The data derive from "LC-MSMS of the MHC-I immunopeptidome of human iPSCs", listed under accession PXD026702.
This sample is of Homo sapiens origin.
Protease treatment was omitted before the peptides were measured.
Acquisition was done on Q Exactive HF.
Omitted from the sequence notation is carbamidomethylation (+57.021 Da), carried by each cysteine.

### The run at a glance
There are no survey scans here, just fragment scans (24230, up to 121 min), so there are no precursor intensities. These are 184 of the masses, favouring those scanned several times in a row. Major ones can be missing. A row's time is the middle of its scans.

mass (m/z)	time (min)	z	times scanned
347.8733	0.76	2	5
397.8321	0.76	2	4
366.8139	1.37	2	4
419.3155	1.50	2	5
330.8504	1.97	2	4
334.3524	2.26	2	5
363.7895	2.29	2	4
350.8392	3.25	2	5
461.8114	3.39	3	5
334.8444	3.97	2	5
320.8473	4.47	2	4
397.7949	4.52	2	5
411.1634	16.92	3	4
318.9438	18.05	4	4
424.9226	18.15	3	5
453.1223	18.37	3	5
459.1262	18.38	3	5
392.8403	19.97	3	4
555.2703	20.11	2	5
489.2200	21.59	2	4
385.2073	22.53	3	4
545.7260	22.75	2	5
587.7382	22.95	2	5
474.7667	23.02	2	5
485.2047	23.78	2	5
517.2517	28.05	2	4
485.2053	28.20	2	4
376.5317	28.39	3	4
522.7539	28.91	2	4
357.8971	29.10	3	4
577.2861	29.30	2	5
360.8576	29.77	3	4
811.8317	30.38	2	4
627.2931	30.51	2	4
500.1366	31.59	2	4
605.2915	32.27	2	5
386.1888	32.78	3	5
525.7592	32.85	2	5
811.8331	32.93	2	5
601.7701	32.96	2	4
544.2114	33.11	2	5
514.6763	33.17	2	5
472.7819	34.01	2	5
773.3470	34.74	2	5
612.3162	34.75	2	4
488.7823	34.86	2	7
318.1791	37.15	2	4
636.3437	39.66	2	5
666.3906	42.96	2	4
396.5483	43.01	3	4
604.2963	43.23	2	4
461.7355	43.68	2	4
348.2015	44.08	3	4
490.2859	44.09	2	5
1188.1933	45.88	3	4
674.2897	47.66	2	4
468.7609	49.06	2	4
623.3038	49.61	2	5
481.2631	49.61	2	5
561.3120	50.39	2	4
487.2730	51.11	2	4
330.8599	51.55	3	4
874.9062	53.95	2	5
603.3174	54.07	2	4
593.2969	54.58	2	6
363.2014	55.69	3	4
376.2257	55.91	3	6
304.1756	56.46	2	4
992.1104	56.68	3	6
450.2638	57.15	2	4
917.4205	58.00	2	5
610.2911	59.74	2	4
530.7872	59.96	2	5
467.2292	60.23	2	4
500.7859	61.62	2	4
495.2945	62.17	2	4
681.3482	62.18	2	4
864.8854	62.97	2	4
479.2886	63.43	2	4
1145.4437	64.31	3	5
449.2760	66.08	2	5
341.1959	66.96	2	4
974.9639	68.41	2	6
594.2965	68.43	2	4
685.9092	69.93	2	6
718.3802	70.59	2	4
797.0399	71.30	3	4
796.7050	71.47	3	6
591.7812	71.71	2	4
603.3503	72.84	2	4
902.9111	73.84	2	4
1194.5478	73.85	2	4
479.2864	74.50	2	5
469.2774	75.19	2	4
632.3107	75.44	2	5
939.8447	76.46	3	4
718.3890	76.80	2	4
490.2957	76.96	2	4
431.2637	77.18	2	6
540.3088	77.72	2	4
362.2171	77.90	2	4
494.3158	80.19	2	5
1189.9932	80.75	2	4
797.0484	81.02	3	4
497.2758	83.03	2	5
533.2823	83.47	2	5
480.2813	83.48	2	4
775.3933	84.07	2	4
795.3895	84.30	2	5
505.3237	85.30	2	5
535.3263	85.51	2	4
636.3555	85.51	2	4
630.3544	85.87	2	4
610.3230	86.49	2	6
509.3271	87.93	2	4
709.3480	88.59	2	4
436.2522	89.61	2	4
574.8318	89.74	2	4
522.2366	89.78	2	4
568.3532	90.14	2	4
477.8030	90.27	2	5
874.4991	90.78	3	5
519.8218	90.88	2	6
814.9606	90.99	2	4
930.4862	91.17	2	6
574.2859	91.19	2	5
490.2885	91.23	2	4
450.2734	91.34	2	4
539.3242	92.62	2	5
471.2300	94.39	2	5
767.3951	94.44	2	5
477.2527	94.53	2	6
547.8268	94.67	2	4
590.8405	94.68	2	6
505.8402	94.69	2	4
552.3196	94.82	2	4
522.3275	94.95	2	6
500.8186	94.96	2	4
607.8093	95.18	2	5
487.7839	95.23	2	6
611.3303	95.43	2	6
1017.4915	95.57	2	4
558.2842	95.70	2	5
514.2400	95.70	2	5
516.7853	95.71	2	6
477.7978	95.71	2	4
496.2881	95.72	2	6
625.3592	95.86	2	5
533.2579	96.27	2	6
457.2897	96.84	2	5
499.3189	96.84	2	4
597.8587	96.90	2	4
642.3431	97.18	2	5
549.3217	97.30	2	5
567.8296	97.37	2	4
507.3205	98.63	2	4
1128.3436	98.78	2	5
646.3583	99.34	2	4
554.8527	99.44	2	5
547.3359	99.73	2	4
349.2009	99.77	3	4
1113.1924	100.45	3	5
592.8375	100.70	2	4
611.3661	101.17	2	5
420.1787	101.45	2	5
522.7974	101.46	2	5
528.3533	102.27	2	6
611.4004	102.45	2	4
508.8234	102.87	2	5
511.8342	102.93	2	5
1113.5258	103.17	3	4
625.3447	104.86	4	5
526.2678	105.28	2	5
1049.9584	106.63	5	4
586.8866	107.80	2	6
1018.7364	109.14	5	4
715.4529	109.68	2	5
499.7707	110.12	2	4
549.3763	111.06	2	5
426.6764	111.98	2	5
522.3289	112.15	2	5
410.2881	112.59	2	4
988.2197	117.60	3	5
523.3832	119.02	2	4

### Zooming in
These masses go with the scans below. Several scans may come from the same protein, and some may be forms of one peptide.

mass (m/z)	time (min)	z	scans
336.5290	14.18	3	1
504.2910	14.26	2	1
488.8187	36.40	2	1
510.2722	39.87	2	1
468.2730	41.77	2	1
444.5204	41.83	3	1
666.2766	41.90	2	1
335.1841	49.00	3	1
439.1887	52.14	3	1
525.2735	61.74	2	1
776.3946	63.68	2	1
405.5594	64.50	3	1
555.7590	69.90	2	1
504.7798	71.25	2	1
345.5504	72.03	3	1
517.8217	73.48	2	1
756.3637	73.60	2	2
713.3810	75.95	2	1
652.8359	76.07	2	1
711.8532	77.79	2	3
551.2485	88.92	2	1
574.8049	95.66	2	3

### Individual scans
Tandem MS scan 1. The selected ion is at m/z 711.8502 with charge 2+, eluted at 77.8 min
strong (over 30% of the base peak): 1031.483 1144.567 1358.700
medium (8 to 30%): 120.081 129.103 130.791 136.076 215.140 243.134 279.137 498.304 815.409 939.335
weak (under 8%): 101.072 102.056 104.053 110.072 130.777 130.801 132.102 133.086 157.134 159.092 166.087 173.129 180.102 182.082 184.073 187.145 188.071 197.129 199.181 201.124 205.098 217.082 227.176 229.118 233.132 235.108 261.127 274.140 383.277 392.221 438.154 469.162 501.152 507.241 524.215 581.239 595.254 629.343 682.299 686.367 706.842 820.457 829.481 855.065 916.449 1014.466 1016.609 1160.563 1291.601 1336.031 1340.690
Peak assignments:
132.102 → y(1)
279.137 → y(2)
392.221 → y(3)
383.277 → b(3)
498.304 → b(4)
629.343 → b(5)
686.367 → b(6)
815.409 → b(7)
916.449 → b(8)
1031.483 → b(9)
1144.567 → b(10)
1291.601 → b(11)
215.140 → y(2)-CH4SO
261.127 → y(2)-H2O
199.181 → int LL-CO
201.124 → int LD-CO
217.082 → int TD
227.176 → int LL
229.118 → int LD
102.056 → imm E
104.053 → imm M
Interpretation: RLLDMGETDLM[+15.9949]L
Estimated probability: 99%
From: Protein unc-45 homolog A (UNC45A, Q9H3U1)

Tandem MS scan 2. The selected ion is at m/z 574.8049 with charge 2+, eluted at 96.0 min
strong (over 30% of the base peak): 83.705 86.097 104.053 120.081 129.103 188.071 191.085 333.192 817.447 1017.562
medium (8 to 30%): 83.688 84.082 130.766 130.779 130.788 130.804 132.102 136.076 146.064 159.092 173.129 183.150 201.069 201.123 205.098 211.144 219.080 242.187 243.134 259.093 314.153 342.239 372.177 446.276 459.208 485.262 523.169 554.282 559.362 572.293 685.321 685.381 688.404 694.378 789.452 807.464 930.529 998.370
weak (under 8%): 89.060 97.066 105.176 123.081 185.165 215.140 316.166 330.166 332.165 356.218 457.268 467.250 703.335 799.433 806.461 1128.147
Peak assignments:
205.098 → y(1)
333.192 → y(2)
446.276 → y(3)
559.362 → y(4)
688.404 → y(5)
817.447 → y(6)
930.529 → y(7)
1017.562 → y(8)
219.080 → b(2)
332.165 → b(3)
703.335 → b(6)
316.166 → y(2)-NH3
799.433 → y(6)-H2O
201.069 → b(2)-H2O
314.153 → b(3)-H2O
685.321 → b(6)-H2O
191.085 → a(2)
173.129 → int SL-CO
201.123 → int SL
215.140 → int LE-CO
242.187 → int IK
243.134 → int LE
259.093 → int EE
330.166 → int SLE
356.218 → int ELI
372.177 → int LEE
459.208 → int SLEE
485.262 → int LEEL
84.082 → imm K-NH3
86.097 → imm L/I
104.053 → imm M
159.092 → imm W
Interpretation: MSLEELIKW
Estimated probability: 99%
From: Utrophin (UTRN, P46939)

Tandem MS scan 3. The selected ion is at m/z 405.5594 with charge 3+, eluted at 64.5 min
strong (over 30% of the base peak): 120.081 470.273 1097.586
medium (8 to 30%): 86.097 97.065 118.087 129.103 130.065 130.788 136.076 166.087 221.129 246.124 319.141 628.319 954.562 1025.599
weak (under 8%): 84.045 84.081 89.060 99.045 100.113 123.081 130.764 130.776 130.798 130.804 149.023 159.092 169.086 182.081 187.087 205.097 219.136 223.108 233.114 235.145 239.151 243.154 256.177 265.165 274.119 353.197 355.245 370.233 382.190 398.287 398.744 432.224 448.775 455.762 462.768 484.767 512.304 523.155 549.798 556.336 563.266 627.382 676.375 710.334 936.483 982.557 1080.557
Peak assignments:
118.087 → y(1)
233.114 → y(2)
256.177 → b(2)
355.245 → b(3)
470.273 → b(4)
370.233 → b(6) 2+
398.744 → b(7) 2+
982.557 → b(8)
1097.586 → b(9)
239.151 → b(2)-NH3
1080.557 → b(9)-NH3
954.562 → a(8)
86.097 → imm L/I
159.092 → imm W
Interpretation: RVVDIRGWDV
Estimated probability: 99%
From: E3 ubiquitin-protein ligase MIB2 (MIB2, Q96AX9)

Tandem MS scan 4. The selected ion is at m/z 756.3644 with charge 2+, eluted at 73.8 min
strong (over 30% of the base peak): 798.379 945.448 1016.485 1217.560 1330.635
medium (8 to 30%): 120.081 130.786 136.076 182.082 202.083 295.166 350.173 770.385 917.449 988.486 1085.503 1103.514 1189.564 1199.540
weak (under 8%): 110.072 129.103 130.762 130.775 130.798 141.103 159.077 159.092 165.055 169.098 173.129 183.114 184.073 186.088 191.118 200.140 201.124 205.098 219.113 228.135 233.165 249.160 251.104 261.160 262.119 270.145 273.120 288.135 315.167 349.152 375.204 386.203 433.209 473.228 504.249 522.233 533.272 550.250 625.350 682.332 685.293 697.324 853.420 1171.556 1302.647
Peak assignments:
182.082 → y(1)
295.166 → y(2)
251.104 → b(2)
522.233 → b(4)
685.293 → b(5)
798.379 → b(6)
945.448 → b(7)
473.228 → b(7) 2+
1016.485 → b(8)
1103.514 → b(9)
1217.560 → b(10)
1330.635 → b(11)
550.250 → y(5)-NH3
697.324 → y(6)-NH3
1085.503 → b(9)-H2O
1199.540 → b(10)-H2O
770.385 → a(6)
917.449 → a(7)
988.486 → a(8)
1189.564 → a(10)
1302.647 → a(11)
159.077 → int AS
184.073 → int SN-H2O
191.118 → int FA-CO
200.140 → int NL-CO
202.083 → int SN
219.113 → int FA
228.135 → int NL
233.165 → int IF-CO
261.160 → int IF
273.120 → int ASN
315.167 → int SNL
386.203 → int ASNL
120.081 → imm F
136.076 → imm Y
Interpretation: YSDRYIFASNLY
Estimated probability: 99%
From: Deoxycytidine kinase (DCK, P27707)

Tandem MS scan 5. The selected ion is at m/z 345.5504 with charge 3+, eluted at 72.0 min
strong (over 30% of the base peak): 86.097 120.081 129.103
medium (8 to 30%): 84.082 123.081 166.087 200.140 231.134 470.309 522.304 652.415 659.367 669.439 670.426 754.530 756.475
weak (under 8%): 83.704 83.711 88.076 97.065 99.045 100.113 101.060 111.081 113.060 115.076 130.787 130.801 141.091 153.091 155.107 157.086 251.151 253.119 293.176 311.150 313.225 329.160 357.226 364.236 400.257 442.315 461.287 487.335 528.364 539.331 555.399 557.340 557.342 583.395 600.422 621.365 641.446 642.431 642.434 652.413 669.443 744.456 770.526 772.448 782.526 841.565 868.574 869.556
Peak assignments:
166.087 → y(1)
253.119 → y(2)
200.140 → b(2)
313.225 → b(3)
400.257 → b(4)
669.439 → b(6)
782.526 → b(7)
869.556 → b(8)
539.331 → b(5)-NH3
652.415 → b(6)-NH3
641.446 → a(6)
754.530 → a(7)
841.565 → a(8)
357.226 → int LSR
470.309 → int LSRL
84.082 → imm K-NH3
86.097 → imm L/I
120.081 → imm F
Interpretation: KALSRLISF
Estimated probability: 99%
From: Zinc finger protein 491 (ZNF491, Q8N8L2)

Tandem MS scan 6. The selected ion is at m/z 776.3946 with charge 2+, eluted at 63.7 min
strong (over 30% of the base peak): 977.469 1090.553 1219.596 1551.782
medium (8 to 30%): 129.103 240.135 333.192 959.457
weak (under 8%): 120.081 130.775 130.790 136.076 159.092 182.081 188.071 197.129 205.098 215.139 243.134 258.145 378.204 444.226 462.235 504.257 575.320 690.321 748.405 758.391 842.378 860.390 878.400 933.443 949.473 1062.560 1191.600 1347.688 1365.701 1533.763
Peak assignments:
205.098 → y(1)
333.192 → y(2)
462.235 → y(3)
575.320 → y(4)
504.257 → b(4)
690.321 → b(6)
878.400 → b(8)
977.469 → b(9)
1090.553 → b(10)
1219.596 → b(11)
1347.688 → b(12)
444.226 → y(3)-H2O
860.390 → b(8)-H2O
959.457 → b(9)-H2O
949.473 → a(9)
1062.560 → a(10)
1191.600 → a(11)
1551.782 → precursor
215.139 → int IE-CO
240.135 → int EK-H2O
243.134 → int IE
258.145 → int EK
120.081 → imm F
159.092 → imm W
Interpretation: RAFEADSTVIEKW
Estimated probability: 99%
From: Utrophin (UTRN, P46939)

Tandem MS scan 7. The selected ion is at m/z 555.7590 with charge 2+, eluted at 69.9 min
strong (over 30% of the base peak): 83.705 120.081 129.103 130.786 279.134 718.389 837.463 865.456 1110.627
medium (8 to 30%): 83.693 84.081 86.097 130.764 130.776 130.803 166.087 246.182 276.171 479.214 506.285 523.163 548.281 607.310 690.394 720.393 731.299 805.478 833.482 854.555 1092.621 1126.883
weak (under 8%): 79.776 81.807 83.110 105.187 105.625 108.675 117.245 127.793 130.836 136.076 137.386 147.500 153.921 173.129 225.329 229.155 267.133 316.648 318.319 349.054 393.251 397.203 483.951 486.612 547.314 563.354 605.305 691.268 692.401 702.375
Peak assignments: no assignments
Interpretation: unknown

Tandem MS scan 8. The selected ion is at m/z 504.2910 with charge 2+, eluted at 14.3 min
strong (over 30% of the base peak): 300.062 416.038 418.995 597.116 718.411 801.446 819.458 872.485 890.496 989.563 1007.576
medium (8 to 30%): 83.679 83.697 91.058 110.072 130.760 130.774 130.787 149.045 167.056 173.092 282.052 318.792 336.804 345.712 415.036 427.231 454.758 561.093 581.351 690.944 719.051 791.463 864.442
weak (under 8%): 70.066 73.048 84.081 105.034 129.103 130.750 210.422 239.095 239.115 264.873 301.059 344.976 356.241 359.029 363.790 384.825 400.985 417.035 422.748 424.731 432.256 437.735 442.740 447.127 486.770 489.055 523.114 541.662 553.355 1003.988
Peak assignments:
427.231 → y(4)
356.241 → b(3)
581.351 → b(5)
718.411 → b(6)
819.458 → b(7)
890.496 → b(8)
801.446 → b(7)-H2O
872.485 → b(8)-H2O
553.355 → a(5)
791.463 → a(7)
1007.576 → precursor
70.066 → imm P
84.081 → imm K-NH3
110.072 → imm H
Interpretation: RKAPQHTAV
Estimated probability: 99%
From: 26S proteasome non-ATPase regulatory subunit 3 (PSMD3, O43242)

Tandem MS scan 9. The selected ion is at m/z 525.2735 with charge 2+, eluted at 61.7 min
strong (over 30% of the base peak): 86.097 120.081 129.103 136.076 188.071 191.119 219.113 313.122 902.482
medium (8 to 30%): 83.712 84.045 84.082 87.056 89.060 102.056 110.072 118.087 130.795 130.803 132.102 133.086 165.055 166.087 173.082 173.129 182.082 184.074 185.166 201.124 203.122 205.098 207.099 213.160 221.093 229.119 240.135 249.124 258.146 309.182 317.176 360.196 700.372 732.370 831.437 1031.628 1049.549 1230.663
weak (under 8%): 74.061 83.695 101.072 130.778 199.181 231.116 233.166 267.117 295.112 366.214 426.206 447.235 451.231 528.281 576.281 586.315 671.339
Peak assignments:
205.098 → y(1)
447.235 → y(3)
576.281 → y(4)
732.370 → y(6)
831.437 → y(7)
902.482 → y(8)
219.113 → b(2)
366.214 → b(7) 2+
191.119 → a(2)
1049.549 → precursor
84.045 → imm E-H2O
84.082 → imm K-NH3
87.056 → imm N
102.056 → imm E
120.081 → imm F
Interpretation: FAVGVEKNW
Estimated probability: 99%
From: Zinc finger C3HC-type protein 1 (ZC3HC1, Q86WB0)

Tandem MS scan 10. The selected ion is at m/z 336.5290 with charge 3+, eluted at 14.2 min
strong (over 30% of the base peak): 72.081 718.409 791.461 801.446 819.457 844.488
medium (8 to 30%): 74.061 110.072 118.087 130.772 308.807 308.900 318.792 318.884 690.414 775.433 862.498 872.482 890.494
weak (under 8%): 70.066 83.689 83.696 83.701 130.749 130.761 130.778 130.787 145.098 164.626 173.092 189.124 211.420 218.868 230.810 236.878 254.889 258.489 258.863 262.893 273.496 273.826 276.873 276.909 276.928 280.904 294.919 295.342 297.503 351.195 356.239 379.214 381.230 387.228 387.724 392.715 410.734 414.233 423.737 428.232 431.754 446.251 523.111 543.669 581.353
Same neutral mass as scan 8, at another charge and at about the same time. The peaks in common include that scan's b(3), b(5), b(6), b(7) and b(8).
Peak assignments:
118.087 → y(1)
189.124 → y(2)
356.239 → b(3)
581.353 → b(5)
718.409 → b(6)
819.457 → b(7)
890.494 → b(8)
351.195 → b(6)-NH3 2+
801.446 → b(7)-H2O
872.482 → b(8)-H2O
690.414 → a(6)
791.461 → a(7)
862.498 → a(8)
145.098 → int TA-CO
173.092 → int TA
70.066 → imm P
72.081 → imm V
74.061 → imm T
110.072 → imm H
Interpretation: RKAPQHTAV
Estimated probability: 95%
From: 26S proteasome non-ATPase regulatory subunit 3 (PSMD3, O43242)

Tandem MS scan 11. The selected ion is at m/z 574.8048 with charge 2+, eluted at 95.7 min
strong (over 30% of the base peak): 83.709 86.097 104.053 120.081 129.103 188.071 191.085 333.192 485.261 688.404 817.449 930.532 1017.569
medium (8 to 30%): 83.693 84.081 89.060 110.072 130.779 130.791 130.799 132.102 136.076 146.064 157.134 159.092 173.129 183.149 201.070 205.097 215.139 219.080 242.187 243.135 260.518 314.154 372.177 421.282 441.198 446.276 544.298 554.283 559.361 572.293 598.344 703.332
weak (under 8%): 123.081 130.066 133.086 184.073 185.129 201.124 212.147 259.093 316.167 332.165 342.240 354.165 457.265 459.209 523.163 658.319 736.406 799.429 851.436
Same precursor as scan 2 and at about the same time. Shared peaks include that scan's y(1), y(2), y(3), y(4), y(5), y(6), y(7) and y(8).
Peak assignments:
205.097 → y(1)
333.192 → y(2)
446.276 → y(3)
559.361 → y(4)
688.404 → y(5)
817.449 → y(6)
930.532 → y(7)
1017.569 → y(8)
219.080 → b(2)
332.165 → b(3)
703.332 → b(6)
316.167 → y(2)-NH3
799.429 → y(6)-H2O
201.070 → b(2)-H2O
314.154 → b(3)-H2O
191.085 → a(2)
173.129 → int SL-CO
201.124 → int SL
215.139 → int LE-CO
242.187 → int IK
243.135 → int LE
259.093 → int EE
354.165 → int LEE-H2O
372.177 → int LEE
459.209 → int SLEE
485.261 → int LEEL
84.081 → imm K-NH3
86.097 → imm L/I
104.053 → imm M
159.092 → imm W
Interpretation: MSLEELIKW
Estimated probability: 99%
From: Utrophin (UTRN, P46939)

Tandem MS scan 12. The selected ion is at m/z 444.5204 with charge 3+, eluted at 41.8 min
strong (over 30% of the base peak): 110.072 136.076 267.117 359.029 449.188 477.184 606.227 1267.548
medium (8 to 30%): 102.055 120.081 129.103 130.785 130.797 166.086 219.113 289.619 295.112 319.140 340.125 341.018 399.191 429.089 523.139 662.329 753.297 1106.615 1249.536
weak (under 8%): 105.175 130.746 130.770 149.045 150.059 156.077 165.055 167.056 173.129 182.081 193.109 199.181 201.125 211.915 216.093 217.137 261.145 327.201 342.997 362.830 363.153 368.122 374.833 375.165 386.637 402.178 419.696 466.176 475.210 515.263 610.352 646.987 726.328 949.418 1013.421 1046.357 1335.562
Peak assignments:
182.081 → y(1)
319.140 → y(2)
466.176 → y(3)
726.328 → y(5)
340.125 → b(3)
477.184 → b(4)
606.227 → b(5)
753.297 → b(6)
1013.421 → b(8)
402.178 → y(3)-CH4SO
515.263 → y(4)-CH4SO
662.329 → y(5)-CH4SO
949.418 → b(8)-CH4SO
449.188 → a(4)
102.055 → imm E
110.072 → imm H
120.081 → imm F
136.076 → imm Y
Interpretation: HSDHEFLM[+15.9949]HY
Estimated probability: 99%
From: Arylsulfatase L (ARSL, P51690)

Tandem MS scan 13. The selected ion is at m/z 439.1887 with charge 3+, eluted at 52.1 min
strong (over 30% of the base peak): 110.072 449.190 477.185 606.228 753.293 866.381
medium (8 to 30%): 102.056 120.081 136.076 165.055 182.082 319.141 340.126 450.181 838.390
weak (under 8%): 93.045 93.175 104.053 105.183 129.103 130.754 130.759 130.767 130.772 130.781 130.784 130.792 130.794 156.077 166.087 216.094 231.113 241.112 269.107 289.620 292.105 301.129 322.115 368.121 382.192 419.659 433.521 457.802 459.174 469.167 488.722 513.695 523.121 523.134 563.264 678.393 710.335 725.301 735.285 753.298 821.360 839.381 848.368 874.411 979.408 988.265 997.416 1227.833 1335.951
Against scan 12, the neutral mass is about 16.00 Da lighter. Recurring here: scan 12's b(3), b(4), b(5), b(6), y(1) and y(2). Shifted by that mass: that scan's b(8) to 997.416, y(3) to 450.181, y(5) to 710.335.
Peak assignments:
182.082 → y(1)
319.141 → y(2)
450.181 → y(3)
563.264 → y(4)
710.335 → y(5)
839.381 → y(6)
488.722 → y(7) 2+
340.126 → b(3)
477.185 → b(4)
606.228 → b(5)
753.293 → b(6)
866.381 → b(7)
997.416 → b(8)
301.129 → y(2)-H2O
821.360 → y(6)-H2O
322.115 → b(3)-H2O
459.174 → b(4)-H2O
735.285 → b(6)-H2O
848.368 → b(7)-H2O
979.408 → b(8)-H2O
449.190 → a(4)
725.301 → a(6)
838.390 → a(7)
241.112 → int MH-CO
269.107 → int MH
382.192 → int LMH
469.167 → int SDHE
102.056 → imm E
104.053 → imm M
110.072 → imm H
120.081 → imm F
136.076 → imm Y
Interpretation: HSDHEFLMHY
Estimated probability: 99%
From: Arylsulfatase L (ARSL, P51690)

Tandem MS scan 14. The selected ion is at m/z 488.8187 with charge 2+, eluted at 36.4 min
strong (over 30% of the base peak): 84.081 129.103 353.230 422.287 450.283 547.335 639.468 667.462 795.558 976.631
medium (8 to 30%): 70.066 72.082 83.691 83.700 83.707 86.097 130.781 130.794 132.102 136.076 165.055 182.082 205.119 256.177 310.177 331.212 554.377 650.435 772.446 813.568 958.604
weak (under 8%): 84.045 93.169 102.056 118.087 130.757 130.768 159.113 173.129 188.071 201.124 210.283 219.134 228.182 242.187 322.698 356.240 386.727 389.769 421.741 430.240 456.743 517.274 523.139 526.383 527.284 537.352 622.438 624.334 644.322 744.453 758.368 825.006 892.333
Peak assignments:
182.082 → y(1)
310.177 → y(2)
356.240 → b(3)
554.377 → b(5)
667.462 → b(6)
795.558 → b(7)
537.352 → b(5)-NH3
650.435 → b(6)-NH3
389.769 → b(7)-NH3 2+
526.383 → a(5)
639.468 → a(6)
976.631 → precursor
72.082 → imm V
84.081 → imm K-NH3
86.097 → imm L/I
136.076 → imm Y
Interpretation: KARVVLKY
Estimated probability: 80%
From: Signal recognition particle 9 kDa protein (SRP9, P49458), if the peptide is right
Probably co-isolated: RVPPPPQSV/2 at m/z 488.78, with y(1) 118.087, y(2) 205.119, b(2) 256.177, b(3) 353.230, b(4) 450.283, y(5) 527.284, b(5) 547.335, y(6) 624.334, b(7) 772.446

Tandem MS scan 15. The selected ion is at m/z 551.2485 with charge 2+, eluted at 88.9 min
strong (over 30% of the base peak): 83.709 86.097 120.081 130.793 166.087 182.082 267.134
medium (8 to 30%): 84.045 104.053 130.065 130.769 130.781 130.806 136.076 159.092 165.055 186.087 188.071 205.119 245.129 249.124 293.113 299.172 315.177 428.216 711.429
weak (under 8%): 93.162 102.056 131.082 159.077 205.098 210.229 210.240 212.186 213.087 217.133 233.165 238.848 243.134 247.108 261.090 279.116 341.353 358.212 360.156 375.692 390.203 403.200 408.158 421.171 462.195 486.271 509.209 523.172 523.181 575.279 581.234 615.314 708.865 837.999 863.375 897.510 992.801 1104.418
Peak assignments:
166.087 → y(1)
267.134 → y(2)
186.087 → b(2)
299.172 → b(3)
428.216 → b(4)
575.279 → b(5)
249.124 → y(2)-H2O
509.209 → y(4)-H2O
390.203 → int IEF
408.158 → int EFM
84.045 → imm E-H2O
86.097 → imm L/I
102.056 → imm E
104.053 → imm M
120.081 → imm F
Interpretation: NAIEFMETF
Estimated probability: 99%
From: Tandem C2 domains nuclear protein (TC2N, Q8N9U0)

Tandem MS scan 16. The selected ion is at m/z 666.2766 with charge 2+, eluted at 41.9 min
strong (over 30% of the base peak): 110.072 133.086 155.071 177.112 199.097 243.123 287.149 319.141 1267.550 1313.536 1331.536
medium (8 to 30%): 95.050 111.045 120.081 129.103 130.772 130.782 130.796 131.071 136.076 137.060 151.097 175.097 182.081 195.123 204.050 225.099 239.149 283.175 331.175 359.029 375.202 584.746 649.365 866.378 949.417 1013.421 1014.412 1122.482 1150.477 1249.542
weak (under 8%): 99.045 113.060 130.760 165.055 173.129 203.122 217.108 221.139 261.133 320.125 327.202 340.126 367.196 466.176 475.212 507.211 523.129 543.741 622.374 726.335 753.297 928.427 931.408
Same neutral mass as scan 12, at another charge and at about the same time. Shared peaks include scan 12's b(3), b(6), b(8), y(1), y(2), y(3) and y(5).
Peak assignments:
182.081 → y(1)
319.141 → y(2)
466.176 → y(3)
726.335 → y(5)
225.099 → b(2)
340.126 → b(3)
753.297 → b(6)
866.378 → b(7)
1013.421 → b(8)
507.211 → b(8) 2+
1150.477 → b(9)
928.427 → y(7)-CH4SO
949.417 → b(8)-CH4SO
1122.482 → a(9)
110.072 → imm H
120.081 → imm F
136.076 → imm Y
Interpretation: HSDHEFLM[+15.9949]HY
Estimated probability: 99%
From: Arylsulfatase L (ARSL, P51690)

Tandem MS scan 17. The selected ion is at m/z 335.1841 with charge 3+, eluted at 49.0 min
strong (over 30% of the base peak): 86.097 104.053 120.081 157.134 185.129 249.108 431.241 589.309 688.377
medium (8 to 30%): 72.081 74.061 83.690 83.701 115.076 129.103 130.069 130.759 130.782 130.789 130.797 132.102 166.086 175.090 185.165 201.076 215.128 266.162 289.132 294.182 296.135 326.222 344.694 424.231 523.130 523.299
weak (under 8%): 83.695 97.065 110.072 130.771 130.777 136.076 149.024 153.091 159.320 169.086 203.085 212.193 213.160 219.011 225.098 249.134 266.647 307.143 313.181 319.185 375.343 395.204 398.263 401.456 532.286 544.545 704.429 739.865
Peak assignments:
166.086 → y(1)
294.182 → y(2)
431.241 → y(3)
532.286 → y(4)
266.647 → y(4) 2+
589.309 → y(5)
688.377 → y(6)
344.694 → y(6) 2+
203.085 → b(2)
175.090 → a(2)
157.134 → int AI-CO
185.129 → int AI
185.165 → int IV-CO
213.160 → int IV
266.162 → int HK
296.135 → int GTH
395.204 → int VGTH
424.231 → int GTHK
72.081 → imm V
74.061 → imm T
86.097 → imm L/I
104.053 → imm M
110.072 → imm H
120.081 → imm F
Interpretation: MAIVGTHKF
Estimated probability: 99%
From: Monocarboxylate transporter 4 (SLC16A3, O15427)

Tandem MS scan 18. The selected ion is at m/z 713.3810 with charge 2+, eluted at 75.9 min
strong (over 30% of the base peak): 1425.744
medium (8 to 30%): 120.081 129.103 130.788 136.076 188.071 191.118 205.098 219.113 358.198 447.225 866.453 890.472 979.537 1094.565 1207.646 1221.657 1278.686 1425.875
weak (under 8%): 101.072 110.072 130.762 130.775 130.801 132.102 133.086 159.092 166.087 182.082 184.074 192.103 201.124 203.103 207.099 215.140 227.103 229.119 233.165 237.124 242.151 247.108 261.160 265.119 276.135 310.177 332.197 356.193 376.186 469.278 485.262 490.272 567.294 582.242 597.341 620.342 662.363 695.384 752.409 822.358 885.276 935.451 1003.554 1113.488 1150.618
Peak assignments:
205.098 → y(1)
276.135 → y(2)
567.294 → y(4)
695.384 → y(5)
752.409 → y(6)
866.453 → y(7)
979.537 → y(8)
490.272 → y(8) 2+
1094.565 → y(9)
1207.646 → y(10)
1278.686 → y(11)
219.113 → b(2)
332.197 → b(3)
447.225 → b(4)
1150.618 → b(10)
1221.657 → b(11)
191.118 → a(2)
201.124 → int ID-CO
229.119 → int ID
120.081 → imm F
136.076 → imm Y
159.092 → imm W
Interpretation: FAIDLNGKKYAW
Estimated probability: 99%
From: 5'-3' exoribonuclease 2 (XRN2, Q9H0D6)

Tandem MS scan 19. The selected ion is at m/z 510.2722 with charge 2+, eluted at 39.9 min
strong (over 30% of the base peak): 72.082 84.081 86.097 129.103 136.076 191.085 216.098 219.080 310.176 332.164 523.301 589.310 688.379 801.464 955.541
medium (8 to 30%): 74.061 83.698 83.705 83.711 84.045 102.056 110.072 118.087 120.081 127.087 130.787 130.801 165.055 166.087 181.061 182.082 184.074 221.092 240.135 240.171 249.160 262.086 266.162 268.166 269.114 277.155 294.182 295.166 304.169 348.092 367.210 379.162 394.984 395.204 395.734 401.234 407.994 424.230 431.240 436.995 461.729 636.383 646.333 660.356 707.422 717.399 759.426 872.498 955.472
Against scan 17, this peptide measures about 16.00 Da heavier. Shared peaks include scan 17's y(1), y(2) and y(6). Shifted by that mass: scan 17's b(2) to 219.080.
Peak assignments:
166.087 → y(1)
294.182 → y(2)
688.379 → y(6)
801.464 → y(7)
401.234 → y(7) 2+
872.498 → y(8)
219.080 → b(2)
332.164 → b(3)
277.155 → y(2)-NH3
268.166 → b(3)-CH4SO
191.085 → a(2)
304.169 → a(3)
367.210 → int THK
395.204 → int VGTH
424.230 → int GTHK
72.082 → imm V
74.061 → imm T
84.081 → imm K-NH3
86.097 → imm L/I
110.072 → imm H
120.081 → imm F
Interpretation: M[+15.9949]AIVGTHKF
Estimated probability: 99%
From: Monocarboxylate transporter 4 (SLC16A3, O15427)

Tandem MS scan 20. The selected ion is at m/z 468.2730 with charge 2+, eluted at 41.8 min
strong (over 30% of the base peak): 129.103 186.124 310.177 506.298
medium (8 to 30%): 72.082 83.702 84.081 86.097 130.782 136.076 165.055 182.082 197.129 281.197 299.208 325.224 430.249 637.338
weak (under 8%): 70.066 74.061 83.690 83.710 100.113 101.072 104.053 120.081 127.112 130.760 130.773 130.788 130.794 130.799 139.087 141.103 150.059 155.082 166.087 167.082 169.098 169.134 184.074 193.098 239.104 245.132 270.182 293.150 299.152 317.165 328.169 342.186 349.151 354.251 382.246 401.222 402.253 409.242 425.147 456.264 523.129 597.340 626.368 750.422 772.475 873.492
Peak assignments:
182.082 → y(1)
310.177 → y(2)
409.242 → y(3)
506.298 → y(4)
637.338 → y(5)
750.422 → y(6)
186.124 → b(2)
299.208 → b(3)
430.249 → b(4)
626.368 → b(6)
293.150 → y(2)-NH3
169.098 → b(2)-NH3
281.197 → b(3)-H2O
402.253 → a(4)
169.134 → int PV-CO
197.129 → int PV
245.132 → int IM
325.224 → int PVK
328.169 → int MPV
342.186 → int IMP
456.264 → int MPVK
70.066 → imm P
72.082 → imm V
84.081 → imm K-NH3
86.097 → imm L/I
104.053 → imm M
136.076 → imm Y
Interpretation: GKIMPVKY
Estimated probability: 99%
From: Leukocyte cell-derived chemotaxin 1 (CNMD, O75829)

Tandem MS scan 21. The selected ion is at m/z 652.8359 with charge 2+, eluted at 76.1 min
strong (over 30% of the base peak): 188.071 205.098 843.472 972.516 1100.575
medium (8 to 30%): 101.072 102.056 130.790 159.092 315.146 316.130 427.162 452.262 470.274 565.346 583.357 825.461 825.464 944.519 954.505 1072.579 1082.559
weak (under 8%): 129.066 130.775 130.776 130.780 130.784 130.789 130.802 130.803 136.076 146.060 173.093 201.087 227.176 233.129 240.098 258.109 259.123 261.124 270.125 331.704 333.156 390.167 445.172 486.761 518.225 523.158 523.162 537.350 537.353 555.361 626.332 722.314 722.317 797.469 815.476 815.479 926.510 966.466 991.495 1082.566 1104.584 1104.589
Peak assignments:
205.098 → y(1)
333.156 → y(2)
722.314 → y(5)
991.495 → y(7)
1104.584 → y(8)
201.087 → b(2)
470.274 → b(4)
583.357 → b(5)
843.472 → b(7)
972.516 → b(8)
486.761 → b(8) 2+
1100.575 → b(9)
315.146 → y(2)-H2O
316.130 → y(2)-NH3
445.172 → y(3)-NH3
452.262 → b(4)-H2O
565.346 → b(5)-H2O
331.704 → b(6)-H2O 2+
825.461 → b(7)-H2O
954.505 → b(8)-H2O
1082.566 → b(9)-H2O
102.056 → a(1)
173.093 → a(2)
555.361 → a(5)
815.479 → a(7)
944.519 → a(8)
1072.579 → a(9)
233.129 → int PY-CO
240.098 → int EQ-H2O
258.109 → int EQ
261.124 → int PY
390.167 → int PYE
518.225 → int PYEQ
101.072 → imm Q
136.076 → imm Y
159.092 → imm W
Interpretation: EALRLPYEQW
Estimated probability: 99%
From: 6-phosphofructo-2-kinase/fructose-2,6-bisphosphatase 3 (PFKFB3, Q16875)

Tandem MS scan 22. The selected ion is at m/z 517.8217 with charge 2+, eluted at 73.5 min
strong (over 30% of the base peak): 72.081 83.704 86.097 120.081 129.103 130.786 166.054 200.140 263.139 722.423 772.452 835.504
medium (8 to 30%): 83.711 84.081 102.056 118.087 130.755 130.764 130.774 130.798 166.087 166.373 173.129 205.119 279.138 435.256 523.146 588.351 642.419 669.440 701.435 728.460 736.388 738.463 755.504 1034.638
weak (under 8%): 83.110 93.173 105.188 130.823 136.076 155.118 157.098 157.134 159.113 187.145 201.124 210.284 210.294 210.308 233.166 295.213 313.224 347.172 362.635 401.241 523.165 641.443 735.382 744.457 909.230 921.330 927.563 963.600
Same neutral mass as scan 5, in a different charge state. Shared peaks include that scan's b(2), b(3), b(6) and y(1).
Peak assignments:
166.087 → y(1)
722.423 → y(6)
835.504 → y(7)
200.140 → b(2)
313.224 → b(3)
669.440 → b(6)
295.213 → b(3)-H2O
641.443 → a(6)
1034.638 → precursor
84.081 → imm K-NH3
86.097 → imm L/I
120.081 → imm F
Interpretation: KALSRLISF
Estimated probability: 85%
Not ruled out: AKLRLLSSF, 5%
The evidence is split between these peptides.
From: Zinc finger protein 491 (ZNF491, Q8N8L2)

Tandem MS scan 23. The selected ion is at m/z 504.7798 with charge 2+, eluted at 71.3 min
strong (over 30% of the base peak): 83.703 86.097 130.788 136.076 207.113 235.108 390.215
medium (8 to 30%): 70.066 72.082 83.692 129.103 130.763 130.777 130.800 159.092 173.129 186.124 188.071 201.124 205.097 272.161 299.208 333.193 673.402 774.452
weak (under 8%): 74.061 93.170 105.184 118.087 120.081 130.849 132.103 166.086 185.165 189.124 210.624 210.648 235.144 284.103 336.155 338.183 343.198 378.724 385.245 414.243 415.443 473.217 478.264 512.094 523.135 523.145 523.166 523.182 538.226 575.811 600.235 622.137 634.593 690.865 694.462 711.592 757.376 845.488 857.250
Peak assignments:
205.097 → y(1)
333.193 → y(2)
390.215 → y(3)
673.402 → y(6)
774.452 → y(7)
845.488 → y(8)
235.108 → b(2)
336.155 → b(3)
378.724 → y(7)-H2O 2+
414.243 → y(8)-H2O 2+
207.113 → a(2)
186.124 → int GK
272.161 → int TGL
299.208 → int IGK
343.198 → int ATGL
385.245 → int TGLI
74.061 → imm T
86.097 → imm L/I
136.076 → imm Y
159.092 → imm W
Interpretation: YATGLIGKW
Estimated probability: 99%
From: Arylsulfatase L (ARSL, P51690) (or a close relative)

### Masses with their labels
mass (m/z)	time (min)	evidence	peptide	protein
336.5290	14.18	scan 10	RKAPQHTAV	PSMD3
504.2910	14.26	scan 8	RKAPQHTAV	PSMD3
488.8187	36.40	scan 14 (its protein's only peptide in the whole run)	KARVVLKY (uncertain)	SRP9, if the peptide is right (rests on one peptide)
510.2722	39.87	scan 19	M[+15.9949]AIVGTHKF	SLC16A3
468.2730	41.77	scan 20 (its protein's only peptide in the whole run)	GKIMPVKY	CNMD (rests on one peptide)
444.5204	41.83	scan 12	HSDHEFLM[+15.9949]HY	ARSL
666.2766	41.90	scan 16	HSDHEFLM[+15.9949]HY	ARSL
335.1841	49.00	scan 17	MAIVGTHKF	SLC16A3
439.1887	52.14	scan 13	HSDHEFLMHY	ARSL
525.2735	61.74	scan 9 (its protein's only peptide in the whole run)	FAVGVEKNW	ZC3HC1 (rests on one peptide)
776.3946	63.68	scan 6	RAFEADSTVIEKW	UTRN
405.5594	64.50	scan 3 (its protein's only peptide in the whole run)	RVVDIRGWDV	MIB2 (rests on one peptide)
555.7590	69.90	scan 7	unknown	-
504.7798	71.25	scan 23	YATGLIGKW	ARSL (or a close relative)
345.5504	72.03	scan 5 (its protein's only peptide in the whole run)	KALSRLISF	ZNF491 (rests on one peptide)
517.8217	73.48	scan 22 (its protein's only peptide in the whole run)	KALSRLISF	ZNF491 (rests on one peptide)
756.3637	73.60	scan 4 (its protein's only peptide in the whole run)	YSDRYIFASNLY	DCK (rests on one peptide)
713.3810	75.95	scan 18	FAIDLNGKKYAW	XRN2
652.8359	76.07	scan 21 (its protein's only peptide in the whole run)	EALRLPYEQW	PFKFB3 (rests on one peptide)
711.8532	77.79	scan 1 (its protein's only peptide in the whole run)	RLLDMGETDLM[+15.9949]L	UNC45A (rests on one peptide)
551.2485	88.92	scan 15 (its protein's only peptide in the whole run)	NAIEFMETF	TC2N (rests on one peptide)
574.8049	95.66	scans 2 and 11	MSLEELIKW	UTRN

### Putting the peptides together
- Scans 2, 6 and 11: 2 peptides of Utrophin (UTRN, P46939). These scans cover residues 1019-1031 and 2566-2574 of its 3433 residues.
- Scans 12, 13, 16 and 23: 2 peptides of Arylsulfatase L (ARSL, P51690). These scans cover residues 138-146 and 447-456 of its 589 residues. 1 of the peptides could also come from a close relative.